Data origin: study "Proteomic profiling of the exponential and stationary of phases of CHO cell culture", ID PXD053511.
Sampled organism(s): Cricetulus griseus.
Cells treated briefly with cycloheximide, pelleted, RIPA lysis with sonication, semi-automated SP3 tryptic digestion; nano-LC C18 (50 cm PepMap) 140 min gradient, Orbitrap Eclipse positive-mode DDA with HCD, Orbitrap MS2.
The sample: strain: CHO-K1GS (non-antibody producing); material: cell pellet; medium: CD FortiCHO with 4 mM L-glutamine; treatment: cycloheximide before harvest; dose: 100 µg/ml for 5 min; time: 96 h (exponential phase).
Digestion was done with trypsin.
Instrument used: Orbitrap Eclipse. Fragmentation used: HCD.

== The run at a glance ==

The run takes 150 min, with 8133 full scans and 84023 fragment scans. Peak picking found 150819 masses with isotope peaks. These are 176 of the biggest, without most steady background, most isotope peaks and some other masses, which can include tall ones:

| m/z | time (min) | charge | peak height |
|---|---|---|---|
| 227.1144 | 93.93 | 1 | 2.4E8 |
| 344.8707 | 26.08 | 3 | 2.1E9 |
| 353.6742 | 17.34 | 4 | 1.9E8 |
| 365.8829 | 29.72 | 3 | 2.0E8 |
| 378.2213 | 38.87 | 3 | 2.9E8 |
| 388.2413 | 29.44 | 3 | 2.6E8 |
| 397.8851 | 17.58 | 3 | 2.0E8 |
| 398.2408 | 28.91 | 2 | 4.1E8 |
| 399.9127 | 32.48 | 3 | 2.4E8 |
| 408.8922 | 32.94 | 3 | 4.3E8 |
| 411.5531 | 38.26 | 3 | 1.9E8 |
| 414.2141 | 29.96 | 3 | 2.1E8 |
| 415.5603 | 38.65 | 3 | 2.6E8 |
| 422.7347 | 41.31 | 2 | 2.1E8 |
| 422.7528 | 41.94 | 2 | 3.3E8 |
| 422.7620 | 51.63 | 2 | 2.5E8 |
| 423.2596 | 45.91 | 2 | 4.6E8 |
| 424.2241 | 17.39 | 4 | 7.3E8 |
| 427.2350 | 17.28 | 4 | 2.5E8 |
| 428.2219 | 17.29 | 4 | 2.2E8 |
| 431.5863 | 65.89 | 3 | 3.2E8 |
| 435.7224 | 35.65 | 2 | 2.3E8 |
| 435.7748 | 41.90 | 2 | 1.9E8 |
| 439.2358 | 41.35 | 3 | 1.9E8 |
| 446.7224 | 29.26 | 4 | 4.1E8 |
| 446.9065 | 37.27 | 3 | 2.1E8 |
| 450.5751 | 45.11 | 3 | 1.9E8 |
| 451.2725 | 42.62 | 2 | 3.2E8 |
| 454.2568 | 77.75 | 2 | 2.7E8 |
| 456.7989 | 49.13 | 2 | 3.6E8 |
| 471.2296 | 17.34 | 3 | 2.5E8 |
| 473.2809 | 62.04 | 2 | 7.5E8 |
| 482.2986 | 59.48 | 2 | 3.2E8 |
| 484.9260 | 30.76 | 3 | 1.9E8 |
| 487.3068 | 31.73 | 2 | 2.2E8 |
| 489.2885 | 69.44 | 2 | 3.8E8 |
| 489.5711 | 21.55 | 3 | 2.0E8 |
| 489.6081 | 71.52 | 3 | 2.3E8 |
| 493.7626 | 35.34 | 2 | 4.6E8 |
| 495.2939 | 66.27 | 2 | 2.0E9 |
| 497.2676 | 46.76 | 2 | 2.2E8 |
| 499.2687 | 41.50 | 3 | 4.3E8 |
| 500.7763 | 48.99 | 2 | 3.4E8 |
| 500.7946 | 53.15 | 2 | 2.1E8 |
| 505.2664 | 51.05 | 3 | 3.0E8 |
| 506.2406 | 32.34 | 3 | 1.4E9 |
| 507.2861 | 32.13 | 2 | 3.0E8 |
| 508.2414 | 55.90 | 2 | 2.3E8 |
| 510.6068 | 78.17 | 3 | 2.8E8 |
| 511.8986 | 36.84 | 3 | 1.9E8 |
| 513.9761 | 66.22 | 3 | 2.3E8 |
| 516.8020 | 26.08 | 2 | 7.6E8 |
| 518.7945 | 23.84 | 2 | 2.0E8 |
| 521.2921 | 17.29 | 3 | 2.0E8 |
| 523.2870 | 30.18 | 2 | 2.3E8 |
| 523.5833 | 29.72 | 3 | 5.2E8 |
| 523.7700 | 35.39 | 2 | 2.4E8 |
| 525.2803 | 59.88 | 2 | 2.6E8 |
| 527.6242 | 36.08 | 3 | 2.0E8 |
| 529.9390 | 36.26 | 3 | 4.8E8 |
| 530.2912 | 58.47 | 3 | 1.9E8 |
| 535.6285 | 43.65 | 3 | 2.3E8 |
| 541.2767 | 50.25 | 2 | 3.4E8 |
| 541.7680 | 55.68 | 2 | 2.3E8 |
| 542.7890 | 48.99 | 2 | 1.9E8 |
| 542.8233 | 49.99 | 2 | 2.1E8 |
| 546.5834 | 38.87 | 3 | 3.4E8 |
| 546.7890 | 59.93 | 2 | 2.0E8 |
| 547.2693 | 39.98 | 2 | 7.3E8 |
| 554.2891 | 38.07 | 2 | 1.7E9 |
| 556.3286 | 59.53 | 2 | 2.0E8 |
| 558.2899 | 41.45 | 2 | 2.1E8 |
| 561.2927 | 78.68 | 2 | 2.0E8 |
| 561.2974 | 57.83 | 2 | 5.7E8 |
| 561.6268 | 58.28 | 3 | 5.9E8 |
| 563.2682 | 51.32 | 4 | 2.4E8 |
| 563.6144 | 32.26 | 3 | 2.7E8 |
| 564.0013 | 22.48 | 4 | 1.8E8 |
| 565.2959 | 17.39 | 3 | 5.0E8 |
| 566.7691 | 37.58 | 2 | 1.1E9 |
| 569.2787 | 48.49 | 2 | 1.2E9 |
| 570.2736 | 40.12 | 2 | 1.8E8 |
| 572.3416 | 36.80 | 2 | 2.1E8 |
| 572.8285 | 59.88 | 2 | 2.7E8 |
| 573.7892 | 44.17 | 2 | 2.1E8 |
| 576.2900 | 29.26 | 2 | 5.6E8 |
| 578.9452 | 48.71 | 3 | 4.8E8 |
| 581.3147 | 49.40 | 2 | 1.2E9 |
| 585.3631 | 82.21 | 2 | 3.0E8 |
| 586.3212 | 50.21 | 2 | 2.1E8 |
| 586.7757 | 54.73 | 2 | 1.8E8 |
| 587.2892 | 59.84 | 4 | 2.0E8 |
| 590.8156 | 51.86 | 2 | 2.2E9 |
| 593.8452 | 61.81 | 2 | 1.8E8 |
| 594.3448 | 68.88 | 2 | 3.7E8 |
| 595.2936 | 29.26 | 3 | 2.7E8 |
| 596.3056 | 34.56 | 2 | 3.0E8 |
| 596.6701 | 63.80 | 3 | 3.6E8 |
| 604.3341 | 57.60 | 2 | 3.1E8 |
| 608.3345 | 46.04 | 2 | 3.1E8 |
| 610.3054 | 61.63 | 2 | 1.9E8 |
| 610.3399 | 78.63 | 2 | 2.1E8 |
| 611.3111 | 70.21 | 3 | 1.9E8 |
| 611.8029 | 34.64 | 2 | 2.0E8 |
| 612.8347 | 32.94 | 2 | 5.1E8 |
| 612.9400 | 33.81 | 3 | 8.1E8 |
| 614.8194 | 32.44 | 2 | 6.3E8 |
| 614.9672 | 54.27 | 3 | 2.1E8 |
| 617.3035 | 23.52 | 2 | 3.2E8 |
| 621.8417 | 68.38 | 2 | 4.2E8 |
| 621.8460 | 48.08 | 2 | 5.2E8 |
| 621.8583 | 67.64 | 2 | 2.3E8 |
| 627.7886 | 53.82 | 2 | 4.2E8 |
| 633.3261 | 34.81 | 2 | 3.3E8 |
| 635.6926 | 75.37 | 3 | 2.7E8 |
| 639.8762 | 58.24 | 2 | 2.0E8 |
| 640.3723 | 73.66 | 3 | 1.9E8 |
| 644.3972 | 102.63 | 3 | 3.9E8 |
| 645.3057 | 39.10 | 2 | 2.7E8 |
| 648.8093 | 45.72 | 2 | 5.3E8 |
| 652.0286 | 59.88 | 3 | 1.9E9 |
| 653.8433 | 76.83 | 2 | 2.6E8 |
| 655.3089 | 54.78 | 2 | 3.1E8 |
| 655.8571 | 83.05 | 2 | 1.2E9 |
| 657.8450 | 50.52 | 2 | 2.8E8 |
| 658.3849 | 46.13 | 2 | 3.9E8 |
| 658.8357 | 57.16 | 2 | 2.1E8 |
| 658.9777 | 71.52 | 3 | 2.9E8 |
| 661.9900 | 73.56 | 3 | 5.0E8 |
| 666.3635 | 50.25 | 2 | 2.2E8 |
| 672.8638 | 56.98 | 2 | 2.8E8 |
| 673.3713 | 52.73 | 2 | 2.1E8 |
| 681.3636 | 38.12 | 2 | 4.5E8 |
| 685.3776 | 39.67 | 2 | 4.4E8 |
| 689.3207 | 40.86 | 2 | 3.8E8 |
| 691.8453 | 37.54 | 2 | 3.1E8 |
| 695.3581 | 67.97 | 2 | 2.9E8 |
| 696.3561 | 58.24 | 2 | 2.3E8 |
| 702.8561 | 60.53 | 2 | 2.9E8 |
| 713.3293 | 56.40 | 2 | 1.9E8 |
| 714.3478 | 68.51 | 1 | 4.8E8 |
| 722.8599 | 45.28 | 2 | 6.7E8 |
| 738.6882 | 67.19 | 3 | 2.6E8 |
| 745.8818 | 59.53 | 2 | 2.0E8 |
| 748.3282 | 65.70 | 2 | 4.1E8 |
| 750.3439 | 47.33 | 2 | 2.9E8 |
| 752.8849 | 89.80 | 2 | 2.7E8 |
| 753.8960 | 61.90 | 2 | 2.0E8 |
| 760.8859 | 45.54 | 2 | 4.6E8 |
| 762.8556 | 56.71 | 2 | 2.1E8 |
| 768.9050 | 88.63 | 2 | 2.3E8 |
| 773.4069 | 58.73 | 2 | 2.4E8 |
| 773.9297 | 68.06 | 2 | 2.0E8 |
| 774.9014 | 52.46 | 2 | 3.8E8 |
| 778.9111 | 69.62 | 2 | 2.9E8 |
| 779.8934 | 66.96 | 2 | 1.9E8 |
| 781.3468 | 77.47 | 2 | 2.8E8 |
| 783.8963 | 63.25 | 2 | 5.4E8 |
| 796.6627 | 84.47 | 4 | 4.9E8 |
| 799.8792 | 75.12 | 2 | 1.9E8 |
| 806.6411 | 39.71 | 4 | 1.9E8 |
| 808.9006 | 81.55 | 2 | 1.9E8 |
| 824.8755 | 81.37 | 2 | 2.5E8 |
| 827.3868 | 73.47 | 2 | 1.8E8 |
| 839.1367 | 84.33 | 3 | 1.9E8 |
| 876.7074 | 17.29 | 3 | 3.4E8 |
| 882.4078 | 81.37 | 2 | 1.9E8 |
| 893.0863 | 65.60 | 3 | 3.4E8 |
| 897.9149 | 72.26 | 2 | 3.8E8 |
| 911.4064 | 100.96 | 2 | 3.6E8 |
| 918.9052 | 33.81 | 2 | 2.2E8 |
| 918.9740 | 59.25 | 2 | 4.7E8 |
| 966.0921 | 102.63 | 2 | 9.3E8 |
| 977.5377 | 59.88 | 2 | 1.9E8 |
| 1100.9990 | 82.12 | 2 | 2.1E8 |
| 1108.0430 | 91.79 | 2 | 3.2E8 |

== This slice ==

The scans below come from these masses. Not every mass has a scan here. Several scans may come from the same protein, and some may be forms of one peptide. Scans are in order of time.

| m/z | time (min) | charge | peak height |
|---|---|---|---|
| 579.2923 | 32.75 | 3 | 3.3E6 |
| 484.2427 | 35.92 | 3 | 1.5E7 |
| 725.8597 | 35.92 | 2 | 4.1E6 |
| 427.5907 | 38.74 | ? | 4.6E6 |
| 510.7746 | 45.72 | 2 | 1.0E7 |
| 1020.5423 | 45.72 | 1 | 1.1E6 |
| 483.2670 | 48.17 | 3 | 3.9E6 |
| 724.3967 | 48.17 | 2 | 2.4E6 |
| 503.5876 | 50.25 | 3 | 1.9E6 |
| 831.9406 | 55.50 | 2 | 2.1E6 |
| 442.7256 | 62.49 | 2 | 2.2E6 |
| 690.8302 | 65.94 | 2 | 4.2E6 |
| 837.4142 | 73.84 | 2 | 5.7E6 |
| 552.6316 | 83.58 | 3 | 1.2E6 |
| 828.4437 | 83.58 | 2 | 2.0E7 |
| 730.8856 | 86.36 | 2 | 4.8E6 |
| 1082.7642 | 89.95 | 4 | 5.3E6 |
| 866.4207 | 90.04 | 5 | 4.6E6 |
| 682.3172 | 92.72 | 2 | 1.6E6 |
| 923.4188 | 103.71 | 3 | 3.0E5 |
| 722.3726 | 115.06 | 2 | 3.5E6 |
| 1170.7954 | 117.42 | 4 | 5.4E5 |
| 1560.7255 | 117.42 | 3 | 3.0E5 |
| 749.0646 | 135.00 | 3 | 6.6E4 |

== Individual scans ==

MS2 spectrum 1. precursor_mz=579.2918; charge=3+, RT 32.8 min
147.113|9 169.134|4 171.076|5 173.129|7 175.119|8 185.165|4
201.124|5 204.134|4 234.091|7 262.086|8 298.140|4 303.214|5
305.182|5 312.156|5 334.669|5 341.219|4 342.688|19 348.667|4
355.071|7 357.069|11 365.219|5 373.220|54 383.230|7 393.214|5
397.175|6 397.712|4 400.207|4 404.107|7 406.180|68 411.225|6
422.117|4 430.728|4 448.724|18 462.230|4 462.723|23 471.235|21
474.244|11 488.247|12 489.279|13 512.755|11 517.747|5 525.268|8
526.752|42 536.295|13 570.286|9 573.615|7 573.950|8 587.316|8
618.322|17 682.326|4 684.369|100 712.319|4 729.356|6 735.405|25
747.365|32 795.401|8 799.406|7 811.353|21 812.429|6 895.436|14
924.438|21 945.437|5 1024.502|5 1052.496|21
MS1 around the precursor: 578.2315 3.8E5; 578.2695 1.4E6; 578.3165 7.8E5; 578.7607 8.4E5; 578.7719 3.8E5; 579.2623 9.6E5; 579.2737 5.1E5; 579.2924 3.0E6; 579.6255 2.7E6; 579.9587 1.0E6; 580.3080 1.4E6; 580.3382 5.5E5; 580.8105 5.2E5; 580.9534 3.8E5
Explained peaks: 175.119: y1 +R | 373.220: y3 +PT | 488.247: y4 +D | 587.316: y5 +V | 684.369: y6 +P | 342.688: y6++ | 812.429: y7 +Q | 536.295: b4 | 348.667: b5++ +C[Carbamidomethyl] | 811.353: b6 +D | 406.180: b6++ | 924.438: b7 +L | 462.723: b7++ | 1052.496: b8 +Q | 526.752: b8++ | 682.326: b11++ +PVD | 570.286: y5-NH3 | 795.401: y7-NH3 | 397.712: y7-H2O++ | 397.175: b6-H2O++ | 517.747: b8-H2O++ | 1024.502: a8 | 573.615: parent-NH3+++ | 312.156: int(PVD) | 573.950: parent-NH3+++ isotope
Leading candidate: ERIHC[Carbamidomethyl]DLQPVDPTR (99%)
Source protein: Endoglin (Eng, A0A8C2MBV1)

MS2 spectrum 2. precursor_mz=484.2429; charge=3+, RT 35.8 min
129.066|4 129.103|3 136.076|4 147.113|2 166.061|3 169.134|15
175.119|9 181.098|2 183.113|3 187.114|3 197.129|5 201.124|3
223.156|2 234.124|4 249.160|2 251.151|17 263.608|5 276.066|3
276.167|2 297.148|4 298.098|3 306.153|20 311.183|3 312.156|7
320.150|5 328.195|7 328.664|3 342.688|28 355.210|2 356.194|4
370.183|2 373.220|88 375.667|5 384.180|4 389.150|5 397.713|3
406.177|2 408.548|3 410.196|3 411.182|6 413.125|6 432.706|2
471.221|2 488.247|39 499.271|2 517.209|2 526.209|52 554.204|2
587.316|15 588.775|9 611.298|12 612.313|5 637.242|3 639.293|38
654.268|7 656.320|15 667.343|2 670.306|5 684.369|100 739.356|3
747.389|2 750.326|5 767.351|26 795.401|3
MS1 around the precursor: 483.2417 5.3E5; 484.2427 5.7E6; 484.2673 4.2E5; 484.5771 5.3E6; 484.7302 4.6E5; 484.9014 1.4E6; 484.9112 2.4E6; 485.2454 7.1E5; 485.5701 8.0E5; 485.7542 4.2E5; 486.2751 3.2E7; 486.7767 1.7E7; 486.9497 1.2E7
Relative to scan 1, the neutral mass is about 285.15 Da lighter. Shared peaks include scan 1's y1, y3, y4, y5, y6 and y6++. Shifted by that mass, divided by the ion's charge: scan 1's b4 to 251.151 (b2 here), b6 to 526.209 (b4 here), b6++ to 263.608 (b4++ here), b7 to 639.293 (b5 here), b7++ to 320.150 (b5++ here).
Explained peaks: 175.119: y1 +R | 276.167: y2 +T | 373.220: y3 +P | 187.114: y3++ | 488.247: y4 +D | 587.316: y5 +V | 684.369: y6 +P | 342.688: y6++ | 251.151: b2 +IH | 411.182: b3 +C[Carbamidomethyl] | 526.209: b4 +D | 263.608: b4++ | 639.293: b5 +L | 320.150: b5++ | 767.351: b6 +Q | 384.180: b6++ | 432.706: b7++ +P | 355.210: y3-H2O | 356.194: y3-NH3 | 471.221: y4-NH3 | 667.343: y6-NH3 | 795.401: y7-NH3 | 397.713: y7-H2O++ | 750.326: b6-NH3 | 375.667: b6-NH3++ | 223.156: a2 | 611.298: a5 | 739.356: a6 | 169.134: int(PV-CO) | 197.129: int(PV) | 276.066: int(C[Carbamidomethyl]D) | 298.098: int(HC[Carbamidomethyl]) | 312.156: int(PVD) | 389.150: int(C[Carbamidomethyl]DL) | 413.125: int(HC[Carbamidomethyl]D) | 517.209: int(C[Carbamidomethyl]DLQ)
Leading candidate: IHC[Carbamidomethyl]DLQPVDPTR (99%)
Source protein: Endoglin (Eng, A0A8C2MBV1)

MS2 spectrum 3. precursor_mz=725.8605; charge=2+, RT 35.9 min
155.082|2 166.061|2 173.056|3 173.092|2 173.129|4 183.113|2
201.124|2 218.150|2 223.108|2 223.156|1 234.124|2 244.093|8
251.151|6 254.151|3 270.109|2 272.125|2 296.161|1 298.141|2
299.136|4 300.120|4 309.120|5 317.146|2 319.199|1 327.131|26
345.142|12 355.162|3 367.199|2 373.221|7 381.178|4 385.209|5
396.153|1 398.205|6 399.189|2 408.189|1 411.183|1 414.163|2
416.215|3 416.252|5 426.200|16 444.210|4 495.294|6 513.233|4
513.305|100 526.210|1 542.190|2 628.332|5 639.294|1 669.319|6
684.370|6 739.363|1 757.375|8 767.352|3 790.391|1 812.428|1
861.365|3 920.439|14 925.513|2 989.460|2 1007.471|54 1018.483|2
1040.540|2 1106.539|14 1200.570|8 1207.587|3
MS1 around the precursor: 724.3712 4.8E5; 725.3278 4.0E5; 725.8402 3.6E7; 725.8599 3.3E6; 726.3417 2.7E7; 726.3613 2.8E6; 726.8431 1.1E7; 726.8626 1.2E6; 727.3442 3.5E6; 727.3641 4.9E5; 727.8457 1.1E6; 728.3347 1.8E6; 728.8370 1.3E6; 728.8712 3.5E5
Same neutral mass as scan 2, at another charge and at about the same time. The peaks in common include scan 2's b2, b3, b4, b5, b6, y3 and y6.
Explained peaks: 373.221: y3 +PTR | 684.370: y6 +PVD | 812.428: y7 +Q | 925.513: y8 +L | 1040.540: y9 +D | 1200.570: y10 +C[Carbamidomethyl] | 669.319: y11++ +H | 251.151: b2 +IH | 411.183: b3 +C[Carbamidomethyl] | 526.210: b4 +D | 639.294: b5 +L | 767.352: b6 +Q | 398.205: y7-NH3++ | 223.156: a2
Leading candidate: IHC[Carbamidomethyl]DLQPVDPTR (90%)
Source protein: Endoglin (Eng, A0A8C2MBV1)
Likely interfering peptide: GDATVSYEDPPTAK (2+, m/z 725.84): 173.056: b2 | 218.150: y2 | 244.093: b3 | 319.199: y3 | 345.142: b4 | 416.252: y4 | 444.210: b5 | 513.305: y5 | 628.332: y6 | 757.375: y7 | 920.439: y8 | 1007.471: y9 | 1106.539: y10 | 1207.587: y11

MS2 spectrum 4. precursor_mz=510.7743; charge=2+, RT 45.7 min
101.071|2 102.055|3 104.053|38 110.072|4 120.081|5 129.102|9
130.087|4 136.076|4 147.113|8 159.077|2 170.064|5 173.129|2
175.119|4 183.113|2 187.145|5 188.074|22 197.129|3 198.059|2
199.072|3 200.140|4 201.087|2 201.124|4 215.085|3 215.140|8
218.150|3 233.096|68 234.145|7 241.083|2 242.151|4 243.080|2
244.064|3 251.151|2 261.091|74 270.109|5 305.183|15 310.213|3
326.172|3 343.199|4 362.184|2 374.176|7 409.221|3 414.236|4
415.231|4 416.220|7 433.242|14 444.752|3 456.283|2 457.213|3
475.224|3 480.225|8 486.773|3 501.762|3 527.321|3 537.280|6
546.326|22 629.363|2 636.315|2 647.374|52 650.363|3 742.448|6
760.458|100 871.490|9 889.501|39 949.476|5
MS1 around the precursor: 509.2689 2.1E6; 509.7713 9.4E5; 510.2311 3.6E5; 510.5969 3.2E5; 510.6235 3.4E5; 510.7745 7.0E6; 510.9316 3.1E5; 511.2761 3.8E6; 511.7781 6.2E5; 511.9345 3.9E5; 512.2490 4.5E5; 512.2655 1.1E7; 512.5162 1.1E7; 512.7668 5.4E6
Explained peaks: 147.113: y1 +K | 234.145: y2 +S | 305.183: y3 +A | 433.242: y4 +Q | 546.326: y5 +L | 647.374: y6 +T | 760.458: y7 +L | 889.501: y8 +E | 261.091: b2 +ME | 374.176: b3 +L | 475.224: b4 +T | 129.102: y1-H2O | 130.087: y1-NH3 | 415.231: y4-H2O | 629.363: y6-H2O | 742.448: y7-H2O | 871.490: y8-H2O | 243.080: b2-H2O | 457.213: b4-H2O | 233.096: a2 | 159.077: int(AS) | 187.145: int(LT-CO) | 197.129: int(LT-H2O) | 215.140: int(LT) | 242.151: int(LQ) | 343.199: int(TLQ) | 414.236: int(TLQA) | 456.283: int(LTLQ) | 101.071: immonium Q | 102.055: immonium E | 104.053: immonium M
Leading candidate: MELTLQASK (99%)
Source protein: Endoglin (Eng, A0A8C2MBV1)

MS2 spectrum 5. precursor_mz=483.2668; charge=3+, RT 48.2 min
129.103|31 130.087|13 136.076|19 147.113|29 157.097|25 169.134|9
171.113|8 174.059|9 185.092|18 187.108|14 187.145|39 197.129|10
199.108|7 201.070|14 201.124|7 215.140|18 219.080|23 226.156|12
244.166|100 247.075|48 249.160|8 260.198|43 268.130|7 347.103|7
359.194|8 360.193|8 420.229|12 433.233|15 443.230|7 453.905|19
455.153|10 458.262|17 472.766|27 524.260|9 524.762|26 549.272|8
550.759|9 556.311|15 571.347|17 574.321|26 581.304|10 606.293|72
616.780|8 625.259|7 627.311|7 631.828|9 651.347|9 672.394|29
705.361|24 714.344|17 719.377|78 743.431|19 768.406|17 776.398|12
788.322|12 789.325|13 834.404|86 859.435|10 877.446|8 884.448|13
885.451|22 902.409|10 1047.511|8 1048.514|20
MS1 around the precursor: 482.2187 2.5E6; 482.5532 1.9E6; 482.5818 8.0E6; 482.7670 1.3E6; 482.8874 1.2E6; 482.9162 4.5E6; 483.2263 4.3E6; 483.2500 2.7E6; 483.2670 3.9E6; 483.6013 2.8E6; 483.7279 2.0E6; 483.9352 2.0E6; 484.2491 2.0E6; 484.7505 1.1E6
Explained peaks: 147.113: y1 +K | 244.166: y2 +P | 359.194: y3 +D | 458.262: y4 +V | 571.347: y5 +L | 672.394: y6 +T | 743.431: y7 +A | 574.321: b6 | 705.361: b7 +M | 776.398: b8 +A | 877.446: b9 +T | 651.347: b13++ | 129.103: y1-H2O | 130.087: y1-NH3 | 226.156: y2-H2O | 199.108: b2-NH3 | 556.311: b6-H2O | 859.435: b9-H2O
Leading candidate: KSAVTSMATLVDPK (99%)
Source protein: Endoglin (Eng, A0A8C2MBV1)
Likely interfering peptide: SPTLYGISHDDLK (3+, m/z 482.58): 185.092: b2 | 260.198: y2 | 627.311: y5 | 714.344: y6 | 884.448: y8 | 1047.511: y9

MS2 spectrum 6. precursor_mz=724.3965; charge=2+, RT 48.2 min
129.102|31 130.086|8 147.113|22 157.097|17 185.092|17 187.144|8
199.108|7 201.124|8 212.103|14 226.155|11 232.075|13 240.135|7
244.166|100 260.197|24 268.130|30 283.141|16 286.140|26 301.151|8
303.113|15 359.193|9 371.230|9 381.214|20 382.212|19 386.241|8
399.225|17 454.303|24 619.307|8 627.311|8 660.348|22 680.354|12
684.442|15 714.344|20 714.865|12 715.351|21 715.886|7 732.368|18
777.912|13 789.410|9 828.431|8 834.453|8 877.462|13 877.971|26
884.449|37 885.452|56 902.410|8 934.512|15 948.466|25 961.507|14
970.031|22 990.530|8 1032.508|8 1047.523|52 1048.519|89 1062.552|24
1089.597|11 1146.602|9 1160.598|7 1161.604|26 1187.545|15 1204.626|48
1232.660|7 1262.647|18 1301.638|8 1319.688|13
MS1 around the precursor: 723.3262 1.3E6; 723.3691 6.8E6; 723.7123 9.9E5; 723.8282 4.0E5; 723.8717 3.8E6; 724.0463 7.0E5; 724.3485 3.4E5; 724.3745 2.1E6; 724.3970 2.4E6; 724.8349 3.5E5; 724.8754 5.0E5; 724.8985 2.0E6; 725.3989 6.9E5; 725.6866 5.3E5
Same neutral mass as scan 5, in a different charge state and at about the same time. Recurring here: that scan's y1, y2 and y3.
Explained peaks: 147.113: y1 +K | 244.166: y2 +P | 359.193: y3 +D | 961.507: y9 | 1062.552: y10 +T | 1232.660: y12 +AV | 1319.688: y13 +S | 660.348: y13++ | 386.241: b4 | 990.530: b10 | 1089.597: b11 +V | 1204.626: b12 +D | 129.102: y1-H2O | 130.086: y1-NH3 | 226.155: y2-H2O | 199.108: b2-NH3 | 715.886: parent-NH3++
Leading candidate: KSAVTSMATLVDPK (99%)
Source protein: Endoglin (Eng, A0A8C2MBV1)
Likely interfering peptide: SPTLYGISHDDLK (2+, m/z 723.37): 185.092: b2 | 260.197: y2 | 286.140: b3 | 399.225: b4 | 619.307: b6 | 627.311: y5 | 714.344: y6 | 884.449: y8 | 1160.598: y10

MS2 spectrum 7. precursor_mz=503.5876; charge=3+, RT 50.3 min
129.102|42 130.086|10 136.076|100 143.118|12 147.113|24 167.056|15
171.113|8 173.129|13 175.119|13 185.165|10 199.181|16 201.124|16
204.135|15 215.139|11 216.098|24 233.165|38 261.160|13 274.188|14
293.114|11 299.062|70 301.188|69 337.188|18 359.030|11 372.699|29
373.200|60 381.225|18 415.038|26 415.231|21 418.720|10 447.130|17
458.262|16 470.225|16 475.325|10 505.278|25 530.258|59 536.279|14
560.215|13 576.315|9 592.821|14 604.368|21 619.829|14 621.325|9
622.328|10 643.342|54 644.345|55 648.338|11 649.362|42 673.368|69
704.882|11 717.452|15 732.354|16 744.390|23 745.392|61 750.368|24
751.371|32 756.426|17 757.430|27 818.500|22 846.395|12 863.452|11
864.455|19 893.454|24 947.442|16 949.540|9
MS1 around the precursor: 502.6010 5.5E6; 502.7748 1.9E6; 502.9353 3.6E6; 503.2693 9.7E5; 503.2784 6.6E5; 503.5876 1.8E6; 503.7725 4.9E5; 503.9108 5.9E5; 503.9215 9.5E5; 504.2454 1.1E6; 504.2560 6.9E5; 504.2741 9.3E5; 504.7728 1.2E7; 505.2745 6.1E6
Explained peaks: 147.113: y1 +K | 475.325: y4 +LSK | 604.368: y5 +E | 717.452: y6 +L | 818.500: y7 +T | 949.540: y8 +M | 447.130: b4 | 560.215: b5 +I | 129.102: y1-H2O | 130.086: y1-NH3
Leading candidate: C[Carbamidomethyl]GNDIMTLELSKK (90%)
Source protein: Endoglin (Eng, A0A8C2MBV1)
Likely interfering peptide: TKEVYELLDNPGK (3+, m/z 502.60): 204.135: y2 | 301.188: y3 | 415.231: y4 | 458.262: b4 | 530.258: y5 | 621.325: b5 | 643.342: y6 | 750.368: b6 | 756.426: y7 | 863.452: b7

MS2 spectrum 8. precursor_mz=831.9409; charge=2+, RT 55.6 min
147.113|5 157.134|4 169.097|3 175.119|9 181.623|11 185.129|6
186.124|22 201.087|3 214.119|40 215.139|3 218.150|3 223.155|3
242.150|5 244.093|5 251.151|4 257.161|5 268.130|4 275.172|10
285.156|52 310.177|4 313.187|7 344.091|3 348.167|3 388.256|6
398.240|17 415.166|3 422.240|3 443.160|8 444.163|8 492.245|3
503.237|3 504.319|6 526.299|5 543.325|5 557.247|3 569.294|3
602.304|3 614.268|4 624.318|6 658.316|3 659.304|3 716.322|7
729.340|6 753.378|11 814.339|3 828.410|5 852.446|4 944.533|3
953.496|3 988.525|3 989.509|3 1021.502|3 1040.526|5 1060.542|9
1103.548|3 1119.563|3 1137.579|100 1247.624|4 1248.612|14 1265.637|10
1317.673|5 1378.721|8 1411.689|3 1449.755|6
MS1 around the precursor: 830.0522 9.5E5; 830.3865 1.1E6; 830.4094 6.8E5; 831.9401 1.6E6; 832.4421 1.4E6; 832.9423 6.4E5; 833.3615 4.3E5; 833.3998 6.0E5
Explained peaks: 147.113: y1 +K | 310.177: y2 +Y | 753.378: y6 | 852.446: y7 +V | 953.496: y8 +T | 1040.526: y9 +S | 1137.579: y10 +P | 569.294: y10++ | 1265.637: y11 +Q | 1378.721: y12 +L | 1449.755: y13 +A | 214.119: b2 +NV | 285.156: b3 +A | 398.240: b4 +L | 526.299: b5 +Q | 1119.563: y10-H2O | 1247.624: y11-H2O | 1248.612: y11-NH3 | 624.318: y11-H2O++ | 268.130: b3-NH3 | 186.124: a2 | 257.161: a3 | 157.134: int(AL-CO) | 185.129: int(AL) | 242.150: int(LQ) | 313.187: int(ALQ)
Leading candidate: NVALQPSTVSQEVYK (99%)
Source protein: Endoglin (Eng, A0A8C2MBV1)

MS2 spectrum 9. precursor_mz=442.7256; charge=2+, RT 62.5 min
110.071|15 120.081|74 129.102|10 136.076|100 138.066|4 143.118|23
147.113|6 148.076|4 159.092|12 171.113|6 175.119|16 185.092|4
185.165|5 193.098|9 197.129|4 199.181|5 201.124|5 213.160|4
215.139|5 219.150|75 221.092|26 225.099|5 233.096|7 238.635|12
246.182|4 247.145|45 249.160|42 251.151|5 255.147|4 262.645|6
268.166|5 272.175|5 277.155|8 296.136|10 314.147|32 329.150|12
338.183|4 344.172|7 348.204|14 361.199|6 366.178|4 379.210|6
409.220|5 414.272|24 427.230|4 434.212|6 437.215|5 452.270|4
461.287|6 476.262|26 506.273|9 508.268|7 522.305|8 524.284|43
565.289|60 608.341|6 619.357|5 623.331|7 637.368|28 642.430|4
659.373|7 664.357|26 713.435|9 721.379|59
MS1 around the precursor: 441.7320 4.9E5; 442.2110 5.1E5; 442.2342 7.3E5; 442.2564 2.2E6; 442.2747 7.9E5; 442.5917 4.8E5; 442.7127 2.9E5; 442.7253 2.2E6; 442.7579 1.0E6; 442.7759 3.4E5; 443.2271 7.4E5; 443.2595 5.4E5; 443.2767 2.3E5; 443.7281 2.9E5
Explained peaks: 175.119: y1 +R | 361.199: y2 +W | 508.268: y3 +F | 565.289: y4 +G | 664.357: y5 +V | 721.379: y6 +G | 221.092: b2 +YG | 344.172: y2-NH3 | 193.098: a2 | 434.212: parent-NH3++ | 120.081: immonium F | 136.076: immonium Y | 159.092: immonium W
Leading candidate: YGVGFWR (90%)

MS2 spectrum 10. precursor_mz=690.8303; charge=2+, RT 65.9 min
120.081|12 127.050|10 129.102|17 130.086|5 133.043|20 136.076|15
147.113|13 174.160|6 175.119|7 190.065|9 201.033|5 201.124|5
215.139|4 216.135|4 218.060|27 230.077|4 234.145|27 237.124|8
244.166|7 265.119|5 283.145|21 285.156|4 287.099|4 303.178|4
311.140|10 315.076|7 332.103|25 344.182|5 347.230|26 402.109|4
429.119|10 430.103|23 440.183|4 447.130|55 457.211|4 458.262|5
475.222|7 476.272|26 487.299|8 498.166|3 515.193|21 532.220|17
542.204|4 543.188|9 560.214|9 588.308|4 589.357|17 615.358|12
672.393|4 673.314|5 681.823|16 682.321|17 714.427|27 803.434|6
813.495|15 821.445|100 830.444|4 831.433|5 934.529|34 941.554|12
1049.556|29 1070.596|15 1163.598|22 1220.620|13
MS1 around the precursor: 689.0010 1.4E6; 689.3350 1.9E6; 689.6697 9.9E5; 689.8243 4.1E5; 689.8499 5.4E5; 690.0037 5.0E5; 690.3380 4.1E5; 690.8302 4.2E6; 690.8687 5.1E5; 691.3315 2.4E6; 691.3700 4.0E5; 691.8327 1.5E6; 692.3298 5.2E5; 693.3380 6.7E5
Relative to scan 7, the neutral mass is about 128.09 Da lighter. The peaks in common include scan 7's b4, b5 and y1. Moved by the same mass: that scan's y4 to 347.230 (y3 here), y5 to 476.272 (y4 here), y6 to 589.357 (y5 here), y8 to 821.445 (y7 here).
Explained peaks: 147.113: y1 +K | 234.145: y2 +S | 347.230: y3 +L | 476.272: y4 +E | 589.357: y5 +L | 821.445: y7 +MT | 934.529: y8 +I | 1049.556: y9 +D | 1163.598: y10 +N | 1220.620: y11 +G | 218.060: b2 +C[Carbamidomethyl]G | 332.103: b3 +N | 447.130: b4 +D | 560.214: b5 +I | 129.102: y1-H2O | 130.086: y1-NH3 | 216.135: y2-H2O | 458.262: y4-H2O | 672.393: y6-H2O | 803.434: y7-H2O | 315.076: b3-NH3 | 429.119: b4-H2O | 430.103: b4-NH3 | 542.204: b5-H2O | 543.188: b5-NH3 | 133.043: a1 | 190.065: a2 | 532.220: a5 | 681.823: parent-H2O++ | 682.321: parent-NH3++ | 201.124: int(LS) | 215.139: int(TL) | 230.077: int(ND) | 287.099: int(GND) | 344.182: int(TLE) | 475.222: int(MTLE)
Leading candidate: C[Carbamidomethyl]GNDIMTLELSK (99%)
Source protein: Endoglin (Eng, A0A8C2MBV1)

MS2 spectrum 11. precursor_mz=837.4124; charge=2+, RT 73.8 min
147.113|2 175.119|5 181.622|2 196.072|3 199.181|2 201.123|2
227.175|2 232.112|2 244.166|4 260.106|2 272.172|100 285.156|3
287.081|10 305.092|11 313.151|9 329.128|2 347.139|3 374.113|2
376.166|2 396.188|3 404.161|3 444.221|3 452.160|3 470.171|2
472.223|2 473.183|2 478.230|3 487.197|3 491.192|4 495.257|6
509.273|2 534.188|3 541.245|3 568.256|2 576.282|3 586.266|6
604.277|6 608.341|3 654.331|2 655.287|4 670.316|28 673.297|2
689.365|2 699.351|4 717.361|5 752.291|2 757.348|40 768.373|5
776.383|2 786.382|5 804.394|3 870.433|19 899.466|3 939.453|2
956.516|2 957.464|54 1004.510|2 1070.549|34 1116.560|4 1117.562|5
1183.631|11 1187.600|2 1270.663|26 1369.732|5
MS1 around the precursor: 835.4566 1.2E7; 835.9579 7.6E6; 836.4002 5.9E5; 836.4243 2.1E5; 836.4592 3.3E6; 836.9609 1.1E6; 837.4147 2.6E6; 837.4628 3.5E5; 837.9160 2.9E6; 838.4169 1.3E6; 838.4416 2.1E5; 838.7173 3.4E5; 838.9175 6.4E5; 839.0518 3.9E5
Explained peaks: 175.119: y1 +R | 272.172: y2 +P | 444.221: y4 +GD | 670.316: y6 +PE | 757.348: y7 +S | 870.433: y8 +L | 957.464: y9 +S | 1070.549: y10 +L | 1183.631: y11 +L | 1270.663: y12 +S | 1369.732: y13 +V | 305.092: b3 +GSC[Carbamidomethyl] | 404.161: b4 +V | 491.192: b5 +S | 604.277: b6 +L | 717.361: b7 +L | 804.394: b8 +S | 1004.510: b10 +LS | 939.453: y9-H2O | 287.081: b3-H2O | 473.183: b5-H2O | 586.266: b6-H2O | 699.351: b7-H2O | 786.382: b8-H2O | 899.466: b9-H2O | 376.166: a4 | 576.282: a6 | 689.365: a7 | 199.181: int(LL-CO) | 201.123: int(SL) | 227.175: int(LL) | 232.112: int(C[Carbamidomethyl]V-CO) | 260.106: int(C[Carbamidomethyl]V) | 329.128: int(SC[Carbamidomethyl]V-H2O) | 347.139: int(SC[Carbamidomethyl]V)
Leading candidate: GSC[Carbamidomethyl]VSLLSLSPEGDPR (99%)
Source protein: Endoglin (Eng, A0A8C2MBV1)

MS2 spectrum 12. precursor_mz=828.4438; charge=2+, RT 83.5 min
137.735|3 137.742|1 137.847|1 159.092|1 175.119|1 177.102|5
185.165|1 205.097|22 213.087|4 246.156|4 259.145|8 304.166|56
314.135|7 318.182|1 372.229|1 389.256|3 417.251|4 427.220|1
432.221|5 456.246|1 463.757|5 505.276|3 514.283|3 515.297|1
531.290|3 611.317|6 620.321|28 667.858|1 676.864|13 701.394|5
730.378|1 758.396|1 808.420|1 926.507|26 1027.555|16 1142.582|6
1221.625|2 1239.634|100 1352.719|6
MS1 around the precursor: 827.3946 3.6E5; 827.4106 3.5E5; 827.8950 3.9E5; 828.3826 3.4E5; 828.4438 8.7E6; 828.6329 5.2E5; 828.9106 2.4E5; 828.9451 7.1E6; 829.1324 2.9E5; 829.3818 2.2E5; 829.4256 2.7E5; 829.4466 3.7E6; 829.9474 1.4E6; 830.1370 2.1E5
Explained peaks: 175.119: y1 +R | 246.156: y2 +A | 432.221: y4 +GE | 531.290: y5 +V | 701.394: y7 +GL | 926.507: y9 +PQ | 463.757: y9++ | 1027.555: y10 +T | 514.283: y10++ | 1142.582: y11 +D | 1239.634: y12 +P | 620.321: y12++ | 1352.719: y13 +L | 676.864: y13++ | 205.097: b2 +GF | 304.166: b3 +V | 417.251: b4 +L | 730.378: b7 +PDT | 505.276: y10-H2O++ | 1221.625: y12-H2O | 667.858: y13-H2O++ | 611.317: b6-H2O | 177.102: a2 | 389.256: a4 | 213.087: int(PD) | 314.135: int(PDT) | 427.220: int(LPDT)
Leading candidate: GFVLPDTPQGLVGEAR (99%)
Source protein: Endoglin (Eng, A0A8C2MBV1)

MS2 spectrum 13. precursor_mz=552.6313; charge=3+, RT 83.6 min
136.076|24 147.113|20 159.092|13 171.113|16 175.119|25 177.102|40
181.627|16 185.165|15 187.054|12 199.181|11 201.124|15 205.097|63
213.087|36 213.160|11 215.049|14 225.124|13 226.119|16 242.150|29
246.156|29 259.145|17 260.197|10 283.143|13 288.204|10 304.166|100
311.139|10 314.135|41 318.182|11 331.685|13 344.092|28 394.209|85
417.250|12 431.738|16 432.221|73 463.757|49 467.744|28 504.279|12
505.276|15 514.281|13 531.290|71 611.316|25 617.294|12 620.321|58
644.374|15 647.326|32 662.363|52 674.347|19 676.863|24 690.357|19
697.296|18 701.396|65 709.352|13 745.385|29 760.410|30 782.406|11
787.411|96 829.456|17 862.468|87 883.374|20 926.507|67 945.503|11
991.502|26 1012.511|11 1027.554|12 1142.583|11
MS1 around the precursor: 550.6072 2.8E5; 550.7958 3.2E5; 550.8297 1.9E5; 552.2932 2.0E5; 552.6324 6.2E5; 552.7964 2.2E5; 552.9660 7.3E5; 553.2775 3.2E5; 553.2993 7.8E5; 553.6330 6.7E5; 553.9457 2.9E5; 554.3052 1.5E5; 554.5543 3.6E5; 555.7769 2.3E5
The same neutral mass as scan 12, in a different charge state and at about the same time. Shared peaks include that scan's y7, y9, y9++, y10, y10++, y11, y12++ and y13++.
Explained peaks: 175.119: y1 +R | 246.156: y2 +A | 432.221: y4 +GE | 531.290: y5 +V | 644.374: y6 +L | 701.396: y7 +G | 829.456: y8 +Q | 926.507: y9 +P | 463.757: y9++ | 1027.554: y10 +T | 514.281: y10++ | 1142.583: y11 +D | 620.321: y12++ +P | 676.863: y13++ +L | 205.097: b2 +GF | 304.166: b3 +V | 417.250: b4 +L | 1012.511: b10 | 505.276: y10-H2O++ | 611.316: b6-H2O | 177.102: a2 | 171.113: int(GL) | 185.165: int(VL-CO) | 213.087: int(PD) | 213.160: int(VL) | 226.119: int(PQ) | 283.143: int(PQG) | 314.135: int(PDT)
Leading candidate: GFVLPDTPQGLVGEAR (99%)
Source protein: Endoglin (Eng, A0A8C2MBV1)

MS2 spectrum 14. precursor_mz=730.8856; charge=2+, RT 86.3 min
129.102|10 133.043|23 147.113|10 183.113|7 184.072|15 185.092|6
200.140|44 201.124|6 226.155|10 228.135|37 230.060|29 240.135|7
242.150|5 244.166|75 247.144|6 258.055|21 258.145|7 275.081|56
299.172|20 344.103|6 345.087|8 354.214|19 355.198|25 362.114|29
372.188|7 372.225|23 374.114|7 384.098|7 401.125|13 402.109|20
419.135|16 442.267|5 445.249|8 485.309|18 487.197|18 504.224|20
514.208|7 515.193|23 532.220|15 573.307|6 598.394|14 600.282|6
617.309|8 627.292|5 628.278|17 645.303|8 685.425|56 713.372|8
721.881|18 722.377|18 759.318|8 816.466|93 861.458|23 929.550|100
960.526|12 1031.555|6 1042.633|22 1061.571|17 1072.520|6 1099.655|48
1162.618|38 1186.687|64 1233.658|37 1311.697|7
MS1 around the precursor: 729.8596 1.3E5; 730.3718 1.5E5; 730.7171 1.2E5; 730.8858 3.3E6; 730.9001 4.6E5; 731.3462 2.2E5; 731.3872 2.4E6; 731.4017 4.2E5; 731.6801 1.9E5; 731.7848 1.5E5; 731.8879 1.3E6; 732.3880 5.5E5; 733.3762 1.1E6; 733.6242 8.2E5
Explained peaks: 147.113: y1 +K | 244.166: y2 +P | 372.225: y3 +Q | 485.309: y4 +I | 598.394: y5 +L | 685.425: y6 +S | 816.466: y7 +M | 929.550: y8 +L | 1042.633: y9 +L | 1099.655: y10 +G | 1186.687: y11 +S | 275.081: b2 +C[Carbamidomethyl]N | 362.114: b3 +S | 419.135: b4 +G | 532.220: b5 +L | 645.303: b6 +L | 129.102: y1-H2O | 226.155: y2-H2O | 354.214: y3-H2O | 355.198: y3-NH3 | 258.055: b2-NH3 | 344.103: b3-H2O | 345.087: b3-NH3 | 401.125: b4-H2O | 402.109: b4-NH3 | 514.208: b5-H2O | 515.193: b5-NH3 | 627.292: b6-H2O | 628.278: b6-NH3 | 759.318: b7-NH3 | 1072.520: b10-NH3 | 133.043: a1 | 504.224: a5 | 617.309: a6 | 721.881: parent-H2O++ | 722.377: parent-NH3++ | 183.113: int(SL-H2O) | 201.124: int(SL) | 240.135: int(SGL-H2O) | 242.150: int(IQ) | 258.145: int(SGL) | 372.188: int(NSGL) | 442.267: int(SLIQ) | 445.249: int(LLMS)
Leading candidate: C[Carbamidomethyl]NSGLLMSLIQPK (99%)
Source protein: Endoglin (Eng, A0A8C2MBV1)
Likely interfering peptide: NLATTVTEEILEK (2+, m/z 730.90): 228.135: b2 | 299.172: b3 | 861.458: y7 | 960.526: y8 | 1061.571: y9 | 1162.618: y10 | 1233.658: y11

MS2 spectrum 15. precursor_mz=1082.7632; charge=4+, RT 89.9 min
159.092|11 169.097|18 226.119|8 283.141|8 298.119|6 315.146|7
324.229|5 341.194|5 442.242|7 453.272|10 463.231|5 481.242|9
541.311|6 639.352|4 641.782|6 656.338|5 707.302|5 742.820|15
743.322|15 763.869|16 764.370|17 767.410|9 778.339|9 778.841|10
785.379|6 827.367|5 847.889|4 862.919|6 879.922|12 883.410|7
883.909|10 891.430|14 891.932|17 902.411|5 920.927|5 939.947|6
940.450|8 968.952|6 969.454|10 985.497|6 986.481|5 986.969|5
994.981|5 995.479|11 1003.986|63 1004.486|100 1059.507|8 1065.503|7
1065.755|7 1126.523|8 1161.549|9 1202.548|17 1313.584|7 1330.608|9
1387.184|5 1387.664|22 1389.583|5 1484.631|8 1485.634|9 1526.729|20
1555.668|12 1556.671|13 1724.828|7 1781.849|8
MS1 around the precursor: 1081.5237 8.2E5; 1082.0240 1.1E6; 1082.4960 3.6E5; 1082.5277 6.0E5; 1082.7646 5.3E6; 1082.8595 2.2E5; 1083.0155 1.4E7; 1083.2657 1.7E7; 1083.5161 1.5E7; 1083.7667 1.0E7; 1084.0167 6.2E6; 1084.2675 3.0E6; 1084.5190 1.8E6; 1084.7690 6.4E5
Explained peaks: 341.194: y3 +GHK | 442.242: y4 +T | 541.311: y5 +V | 656.338: y6 +D | 785.379: y7 +E | 985.497: y9 +SL | 1202.548: y11 +GC[Carbamidomethyl] | 1330.608: y12 +Q | 1526.729: y14 +PV | 763.869: y14++ | 1724.828: y16 +PT | 862.919: y16++ | 1781.849: y17 +G | 891.430: y17++ | 1003.986: y19++ +PQ | 1387.184: y25++ | 169.097: b2 +AP | 902.411: b8 | 1484.631: b13 | 742.820: b13++ | 1555.668: b14 +A | 778.339: b14++ | 883.410: b16++ +PI | 939.947: b17++ +L | 1161.549: b20++ +EWQ | 1313.584: y12-NH3 | 994.981: y19-H2O++ | 1059.507: y20-NH3++ | 226.119: int(QP) | 283.141: int(PQG) | 315.146: int(WQ) | 324.229: int(PIL) | 453.272: int(PILE) | 481.242: int(PQGPT) | 639.352: int(PILEW) | 767.410: int(PILEWQ) | 159.092: immonium W | 743.322: b13++ isotope | 764.370: y14++ isotope | 778.841: b14++ isotope | 883.909: b16++ isotope | 891.932: y17++ isotope | 940.450: b17++ isotope | 1004.486: y19++ isotope | 1485.634: b13 isotope | 1556.671: b14 isotope
Leading candidate: APPYC[Carbamidomethyl]LAEAHQDMAPILEWQPQGPTPVQGC[Carbamidomethyl]SLEDVTGHK (99%)
Source protein: Endoglin (Eng, A0A8C2MBV1)

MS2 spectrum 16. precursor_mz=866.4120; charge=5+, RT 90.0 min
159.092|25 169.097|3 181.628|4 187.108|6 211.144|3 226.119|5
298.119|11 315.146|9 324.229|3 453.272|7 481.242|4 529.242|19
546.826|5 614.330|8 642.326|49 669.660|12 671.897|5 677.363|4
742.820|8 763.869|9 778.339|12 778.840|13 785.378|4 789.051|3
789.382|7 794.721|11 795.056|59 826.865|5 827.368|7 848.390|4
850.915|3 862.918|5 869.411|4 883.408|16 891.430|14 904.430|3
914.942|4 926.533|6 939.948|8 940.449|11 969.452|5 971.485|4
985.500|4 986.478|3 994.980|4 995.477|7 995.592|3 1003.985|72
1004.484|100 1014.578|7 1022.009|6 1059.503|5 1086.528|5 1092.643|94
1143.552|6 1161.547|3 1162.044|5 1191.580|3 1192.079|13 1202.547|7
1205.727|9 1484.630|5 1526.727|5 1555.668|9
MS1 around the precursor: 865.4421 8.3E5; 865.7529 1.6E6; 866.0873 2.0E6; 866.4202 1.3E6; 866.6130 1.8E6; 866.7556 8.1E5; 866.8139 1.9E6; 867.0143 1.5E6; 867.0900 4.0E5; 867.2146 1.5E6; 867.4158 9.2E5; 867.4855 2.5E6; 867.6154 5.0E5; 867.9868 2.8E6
Same neutral mass as scan 15, at another charge and at about the same time. Recurring here: that scan's y7, y9, y11, y14, y14++, y16++, y17++ and y19++.
Explained peaks: 785.378: y7 | 985.500: y9 +SL | 1202.547: y11 +GC[Carbamidomethyl] | 1526.727: y14 +PVQ | 763.869: y14++ | 862.918: y16++ +PT | 891.430: y17++ +G | 1003.985: y19++ +PQ | 669.660: y19+++ | 169.097: b2 +AP | 1484.630: b13 | 742.820: b13++ | 1555.668: b14 +A | 778.339: b14++ | 826.865: b15++ +P | 883.408: b16++ +I | 939.948: b17++ +L | 1161.547: b20++ +EWQ | 994.980: y19-H2O++ | 1059.503: y20-NH3++ | 211.144: int(PI) | 226.119: int(QP) | 315.146: int(WQ) | 324.229: int(PIL) | 453.272: int(PILE) | 481.242: int(PQGPT) | 159.092: immonium W | 778.840: b14++ isotope | 827.368: b15++ isotope | 940.449: b17++ isotope | 995.477: y19-H2O++ isotope | 1004.484: y19++ isotope | 1162.044: b20++ isotope
Leading candidate: APPYC[Carbamidomethyl]LAEAHQDMAPILEWQPQGPTPVQGC[Carbamidomethyl]SLEDVTGHK (90%)
Source protein: Endoglin (Eng, A0A8C2MBV1)

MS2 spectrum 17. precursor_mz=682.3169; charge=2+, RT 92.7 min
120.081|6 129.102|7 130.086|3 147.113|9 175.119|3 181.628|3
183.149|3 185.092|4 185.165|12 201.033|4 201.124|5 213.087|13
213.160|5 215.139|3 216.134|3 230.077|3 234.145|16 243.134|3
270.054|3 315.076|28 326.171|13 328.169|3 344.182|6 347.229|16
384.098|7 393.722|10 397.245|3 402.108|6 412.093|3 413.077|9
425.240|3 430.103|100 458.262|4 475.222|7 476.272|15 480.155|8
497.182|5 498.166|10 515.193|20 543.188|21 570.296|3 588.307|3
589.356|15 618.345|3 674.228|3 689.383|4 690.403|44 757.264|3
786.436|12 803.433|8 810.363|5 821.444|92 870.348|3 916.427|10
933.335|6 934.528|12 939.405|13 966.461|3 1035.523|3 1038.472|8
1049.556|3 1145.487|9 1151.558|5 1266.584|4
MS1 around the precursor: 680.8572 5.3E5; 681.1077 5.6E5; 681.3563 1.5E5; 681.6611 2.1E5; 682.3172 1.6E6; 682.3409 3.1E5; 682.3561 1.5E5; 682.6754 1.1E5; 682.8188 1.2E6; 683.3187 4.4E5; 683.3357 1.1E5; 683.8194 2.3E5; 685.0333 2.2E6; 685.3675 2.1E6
Compared with scan 10, the neutral mass is about 17.03 Da lighter. Shared peaks include scan 10's y1, y2, y3, y4, y5, y7, y8 and y9. Shifted by that mass: scan 10's b2 to 201.033, b3 to 315.076, b4 to 430.103, b5 to 543.188.
Explained peaks: 147.113: y1 +K | 234.145: y2 +S | 347.229: y3 +L | 476.272: y4 +E | 589.356: y5 +L | 690.403: y6 +T | 821.444: y7 +M | 934.528: y8 +I | 1049.556: y9 +D | 201.033: b2 +C[Pyro-carbamidomethyl]G | 315.076: b3 +N | 430.103: b4 +D | 543.188: b5 +I | 674.228: b6 +M | 129.102: y1-H2O | 130.086: y1-NH3 | 216.134: y2-H2O | 458.262: y4-H2O | 803.433: y7-H2O | 412.093: b4-H2O | 413.077: b4-NH3 | 757.264: b7-H2O | 870.348: b8-H2O | 402.108: a4 | 515.193: a5 | 201.124: int(LS) | 215.139: int(TL) | 230.077: int(ND) | 243.134: int(LE) | 326.171: int(TLE-H2O) | 344.182: int(TLE) | 475.222: int(MTLE)
Leading candidate: C[Pyro-carbamidomethyl]GNDIMTLELSK (75%); alternatively none of these (25%)
Source protein: Endoglin (Eng, A0A8C2MBV1), if the peptide is right

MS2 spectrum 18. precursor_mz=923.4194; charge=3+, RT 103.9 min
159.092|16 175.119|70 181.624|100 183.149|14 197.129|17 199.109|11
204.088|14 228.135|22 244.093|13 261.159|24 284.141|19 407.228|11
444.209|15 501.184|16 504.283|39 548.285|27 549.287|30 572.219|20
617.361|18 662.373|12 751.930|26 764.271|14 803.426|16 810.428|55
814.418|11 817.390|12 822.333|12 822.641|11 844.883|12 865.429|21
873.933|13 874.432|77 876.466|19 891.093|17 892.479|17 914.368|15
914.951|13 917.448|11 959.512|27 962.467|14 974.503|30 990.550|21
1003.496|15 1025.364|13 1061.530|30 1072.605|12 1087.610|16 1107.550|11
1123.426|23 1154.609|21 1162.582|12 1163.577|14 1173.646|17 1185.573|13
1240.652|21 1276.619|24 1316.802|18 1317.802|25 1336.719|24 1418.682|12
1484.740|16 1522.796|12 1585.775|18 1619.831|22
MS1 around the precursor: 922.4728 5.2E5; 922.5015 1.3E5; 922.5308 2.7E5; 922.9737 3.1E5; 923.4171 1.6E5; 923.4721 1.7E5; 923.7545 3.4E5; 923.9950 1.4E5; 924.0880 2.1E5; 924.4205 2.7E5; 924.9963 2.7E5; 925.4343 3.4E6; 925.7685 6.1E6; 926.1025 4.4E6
Explained peaks: none
Leading candidate: unknown

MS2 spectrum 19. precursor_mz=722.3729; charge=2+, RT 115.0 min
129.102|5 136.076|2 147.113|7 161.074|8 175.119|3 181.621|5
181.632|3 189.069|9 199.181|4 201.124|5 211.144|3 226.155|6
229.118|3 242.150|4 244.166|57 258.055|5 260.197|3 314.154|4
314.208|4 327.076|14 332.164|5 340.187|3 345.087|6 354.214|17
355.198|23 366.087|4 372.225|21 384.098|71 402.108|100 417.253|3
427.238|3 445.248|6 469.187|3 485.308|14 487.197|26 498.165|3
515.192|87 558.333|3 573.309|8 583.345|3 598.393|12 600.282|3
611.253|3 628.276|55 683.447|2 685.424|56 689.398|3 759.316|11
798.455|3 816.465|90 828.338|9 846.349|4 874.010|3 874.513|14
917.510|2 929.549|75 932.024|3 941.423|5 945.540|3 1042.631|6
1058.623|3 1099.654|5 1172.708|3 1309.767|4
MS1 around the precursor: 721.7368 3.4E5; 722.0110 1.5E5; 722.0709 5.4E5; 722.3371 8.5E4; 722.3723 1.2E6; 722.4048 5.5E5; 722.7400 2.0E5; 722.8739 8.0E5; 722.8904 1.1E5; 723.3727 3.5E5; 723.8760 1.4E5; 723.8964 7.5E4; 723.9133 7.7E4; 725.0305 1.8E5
Relative to scan 14, the neutral mass is about 17.03 Da lighter. Shared peaks include scan 14's y3, y4, y5, y6, y7, y8, y9 and y10. Moved by the same mass: that scan's b2 to 258.055, b3 to 345.087, b4 to 402.108, b5 to 515.192, b6 to 628.276.
Explained peaks: 147.113: y1 +K | 244.166: y2 +P | 372.225: y3 +Q | 485.308: y4 +I | 598.393: y5 +L | 685.424: y6 +S | 816.465: y7 +M | 929.549: y8 +L | 1042.631: y9 +L | 1099.654: y10 +G | 258.055: b2 +C[Carbamidomethyl]N[Ammonia-loss] | 345.087: b3 +S | 402.108: b4 +G | 515.192: b5 +L | 628.276: b6 +L | 759.316: b7 +M | 846.349: b8 +S | 129.102: y1-H2O | 226.155: y2-H2O | 354.214: y3-H2O | 355.198: y3-NH3 | 798.455: y7-H2O | 327.076: b3-H2O | 384.098: b4-H2O | 498.165: b5-NH3 | 611.253: b6-NH3 | 828.338: b8-H2O | 941.423: b9-H2O | 487.197: a5 | 600.282: a6 | 201.124: int(SL) | 242.150: int(IQ) | 314.154: int(LMS-H2O) | 314.208: int(SLI) | 332.164: int(LMS) | 445.248: int(LLMS)
Leading candidate: C[Carbamidomethyl]N[Ammonia-loss]SGLLMSLIQPK (75%); alternatively none of these (25%)
Source protein: Endoglin (Eng, A0A8C2MBV1), if the peptide is right

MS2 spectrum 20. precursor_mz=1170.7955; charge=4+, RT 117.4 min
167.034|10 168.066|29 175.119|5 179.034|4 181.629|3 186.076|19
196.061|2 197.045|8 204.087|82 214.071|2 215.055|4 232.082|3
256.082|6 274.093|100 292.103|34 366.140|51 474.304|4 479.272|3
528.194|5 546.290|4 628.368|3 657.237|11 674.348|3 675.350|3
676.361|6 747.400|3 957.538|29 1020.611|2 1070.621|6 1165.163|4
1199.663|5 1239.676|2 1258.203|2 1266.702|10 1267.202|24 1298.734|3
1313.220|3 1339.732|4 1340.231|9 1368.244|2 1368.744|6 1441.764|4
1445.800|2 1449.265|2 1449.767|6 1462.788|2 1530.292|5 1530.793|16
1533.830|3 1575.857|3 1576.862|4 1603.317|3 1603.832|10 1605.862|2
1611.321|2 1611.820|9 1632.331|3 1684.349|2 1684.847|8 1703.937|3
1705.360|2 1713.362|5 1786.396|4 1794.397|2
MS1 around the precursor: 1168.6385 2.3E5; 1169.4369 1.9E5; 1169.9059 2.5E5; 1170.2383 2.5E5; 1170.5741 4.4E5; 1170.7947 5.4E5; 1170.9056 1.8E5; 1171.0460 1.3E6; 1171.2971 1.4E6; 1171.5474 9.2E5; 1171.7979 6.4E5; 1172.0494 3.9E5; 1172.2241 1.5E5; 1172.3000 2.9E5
Explained peaks: 175.119: y1 +R | 474.304: y4 +VSL | 676.361: y6 +SD | 747.400: y7 +A | 957.538: y9 +PL | 479.272: y9++ | 1070.621: y10 +L | 1199.663: y11 +E | 1298.734: y12 +V | 1445.800: y13 +F | 168.066: oxonium HexNAc-2H2O | 186.076: oxonium HexNAc-H2O | 204.087: oxonium HexNAc | 274.093: oxonium NeuAc-H2O | 292.103: oxonium NeuAc | 366.140: oxonium HexHexNAc | 528.194: oxonium Hex2HexNAc | 657.237: oxonium HexHexNAcNeuAc | 1165.163: Y0++ | 1266.702: Y1++ | 1339.732: Y1+Fuc++ | 1368.244: Y2++ | 1449.265: Y3++ | 1530.292: Y4++ | 1611.321: Y5++ | 1267.202: Y1++ isotope | 1340.231: Y1+Fuc++ isotope | 1368.744: Y2++ isotope | 1449.767: Y3++ isotope | 1530.793: Y4++ isotope | 1611.820: Y5++ isotope
Leading candidate: KLN[Glycan:HexNAc4Hex5Fuc1NeuAc2]ASIVASFVELPLASDVSLR (90%)
Source protein: Endoglin (Eng, A0A8C2MBV1)

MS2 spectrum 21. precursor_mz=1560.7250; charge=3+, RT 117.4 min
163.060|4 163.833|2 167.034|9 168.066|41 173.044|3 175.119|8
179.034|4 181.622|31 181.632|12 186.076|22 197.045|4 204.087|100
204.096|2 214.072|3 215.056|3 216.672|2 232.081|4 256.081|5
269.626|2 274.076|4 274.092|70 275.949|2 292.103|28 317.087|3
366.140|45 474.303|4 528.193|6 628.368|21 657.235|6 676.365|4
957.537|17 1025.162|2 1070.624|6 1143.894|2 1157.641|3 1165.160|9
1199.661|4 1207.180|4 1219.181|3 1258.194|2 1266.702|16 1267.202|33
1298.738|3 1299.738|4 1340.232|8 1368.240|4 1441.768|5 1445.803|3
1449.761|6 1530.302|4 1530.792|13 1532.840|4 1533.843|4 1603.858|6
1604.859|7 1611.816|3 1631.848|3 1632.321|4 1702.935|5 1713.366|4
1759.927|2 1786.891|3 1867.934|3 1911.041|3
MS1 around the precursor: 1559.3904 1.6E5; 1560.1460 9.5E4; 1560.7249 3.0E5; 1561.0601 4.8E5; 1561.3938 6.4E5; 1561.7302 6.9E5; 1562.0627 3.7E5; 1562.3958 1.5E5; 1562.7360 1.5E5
Explained peaks: 175.119: y1 +R | 474.303: y4 +VSL | 676.365: y6 +SD | 957.537: y9 +PLA | 1070.624: y10 +L | 1199.661: y11 +E | 1298.738: y12 +V | 1445.803: y13 +F | 1532.840: y14 +S | 1603.858: y15 +A | 1702.935: y16 +V | 168.066: oxonium HexNAc-2H2O | 186.076: oxonium HexNAc-H2O | 204.087: oxonium HexNAc | 366.140: oxonium HexHexNAc | 528.193: oxonium Hex2HexNAc | 1165.160: Y0++ | 1266.702: Y1++ | 1368.240: Y2++ | 1530.302: Y4++ | 1267.202: Y1++ isotope | 1299.738: y12 isotope | 1533.843: y14 isotope | 1604.859: y15 isotope
Leading candidate: KLNASIVASFVELPLASDVSLR with an N-glycan of about 2351 Da, composition not settled (90%)
Source protein: Endoglin (Eng, A0A8C2MBV1)

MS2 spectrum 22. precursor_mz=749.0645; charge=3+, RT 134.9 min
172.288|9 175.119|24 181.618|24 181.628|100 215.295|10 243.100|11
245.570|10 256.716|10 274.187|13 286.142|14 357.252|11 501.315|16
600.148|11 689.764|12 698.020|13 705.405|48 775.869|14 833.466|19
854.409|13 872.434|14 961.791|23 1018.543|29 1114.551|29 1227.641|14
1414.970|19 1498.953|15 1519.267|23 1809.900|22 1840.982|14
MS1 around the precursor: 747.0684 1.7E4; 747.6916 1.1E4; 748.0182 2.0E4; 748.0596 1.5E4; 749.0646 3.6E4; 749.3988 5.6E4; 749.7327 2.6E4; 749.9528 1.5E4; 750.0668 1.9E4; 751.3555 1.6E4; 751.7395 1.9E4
Explained peaks: 175.119: y1 +R | 274.187: y2 +V | 501.315: y4 +VQ | 705.405: y6 +GF | 833.466: y7 +Q | 1018.543: y9 +GQ | 872.434: b8 | 1114.551: b10 +IE | 1227.641: b11 +L | 854.409: b8-H2O
Leading candidate: HFLQASSTIELGQQGFVQVR (90%)
Source protein: Endoglin (Eng, A0A8C2MBV1)

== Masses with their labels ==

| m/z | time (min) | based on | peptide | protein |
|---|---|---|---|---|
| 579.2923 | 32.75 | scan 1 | ERIHC[Carbamidomethyl]DLQPVDPTR | Eng |
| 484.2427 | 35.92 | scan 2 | IHC[Carbamidomethyl]DLQPVDPTR | Eng |
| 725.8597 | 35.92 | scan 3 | IHC[Carbamidomethyl]DLQPVDPTR | Eng |
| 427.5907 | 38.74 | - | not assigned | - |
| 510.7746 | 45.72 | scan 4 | MELTLQASK | Eng |
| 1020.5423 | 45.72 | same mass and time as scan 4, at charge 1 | MELTLQASK | Eng |
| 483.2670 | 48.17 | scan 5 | KSAVTSMATLVDPK | Eng |
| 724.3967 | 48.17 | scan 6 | KSAVTSMATLVDPK | Eng |
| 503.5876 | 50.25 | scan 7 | C[Carbamidomethyl]GNDIMTLELSKK | Eng |
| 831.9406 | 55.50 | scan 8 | NVALQPSTVSQEVYK | Eng |
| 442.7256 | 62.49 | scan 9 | YGVGFWR | - |
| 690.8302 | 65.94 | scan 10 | C[Carbamidomethyl]GNDIMTLELSK | Eng |
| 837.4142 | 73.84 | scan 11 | GSC[Carbamidomethyl]VSLLSLSPEGDPR | Eng |
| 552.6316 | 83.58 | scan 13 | GFVLPDTPQGLVGEAR | Eng |
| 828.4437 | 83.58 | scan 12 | GFVLPDTPQGLVGEAR | Eng |
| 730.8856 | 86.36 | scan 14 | C[Carbamidomethyl]NSGLLMSLIQPK | Eng |
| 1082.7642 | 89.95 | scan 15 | APPYC[Carbamidomethyl]LAEAHQDMAPILEWQPQGPTPVQGC[Carbamidomethyl]SLEDVTGHK | Eng |
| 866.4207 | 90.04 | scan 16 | APPYC[Carbamidomethyl]LAEAHQDMAPILEWQPQGPTPVQGC[Carbamidomethyl]SLEDVTGHK | Eng |
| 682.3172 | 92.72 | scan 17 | C[Pyro-carbamidomethyl]GNDIMTLELSK (uncertain) | Eng, if the peptide is right |
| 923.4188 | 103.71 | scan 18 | not assigned | - |
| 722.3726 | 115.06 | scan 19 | C[Carbamidomethyl]N[Ammonia-loss]SGLLMSLIQPK (uncertain) | Eng, if the peptide is right |
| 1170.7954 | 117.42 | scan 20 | KLN[Glycan:HexNAc4Hex5Fuc1NeuAc2]ASIVASFVELPLASDVSLR | Eng |
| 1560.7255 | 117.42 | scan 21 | KLNASIVASFVELPLASDVSLR, glycosylated (about 2351 Da of glycan, composition uncertain) | Eng |
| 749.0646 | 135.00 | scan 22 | HFLQASSTIELGQQGFVQVR | Eng |

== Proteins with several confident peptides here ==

- Scans 1, 2, 3, 4, 5, 6, 7, 8, 10, 11, 12, 13, 14, 15, 16, 20, 21 and 22: 13 peptides of Endoglin (Eng, A0A8C2MBV1). These scans cover residues 26-39, 77-85, 163-176, 188-226, 299-336, 360-385, 469-488, 524-539 and 560-574 of its 663 residues. Scans 17 and 19 may belong here too.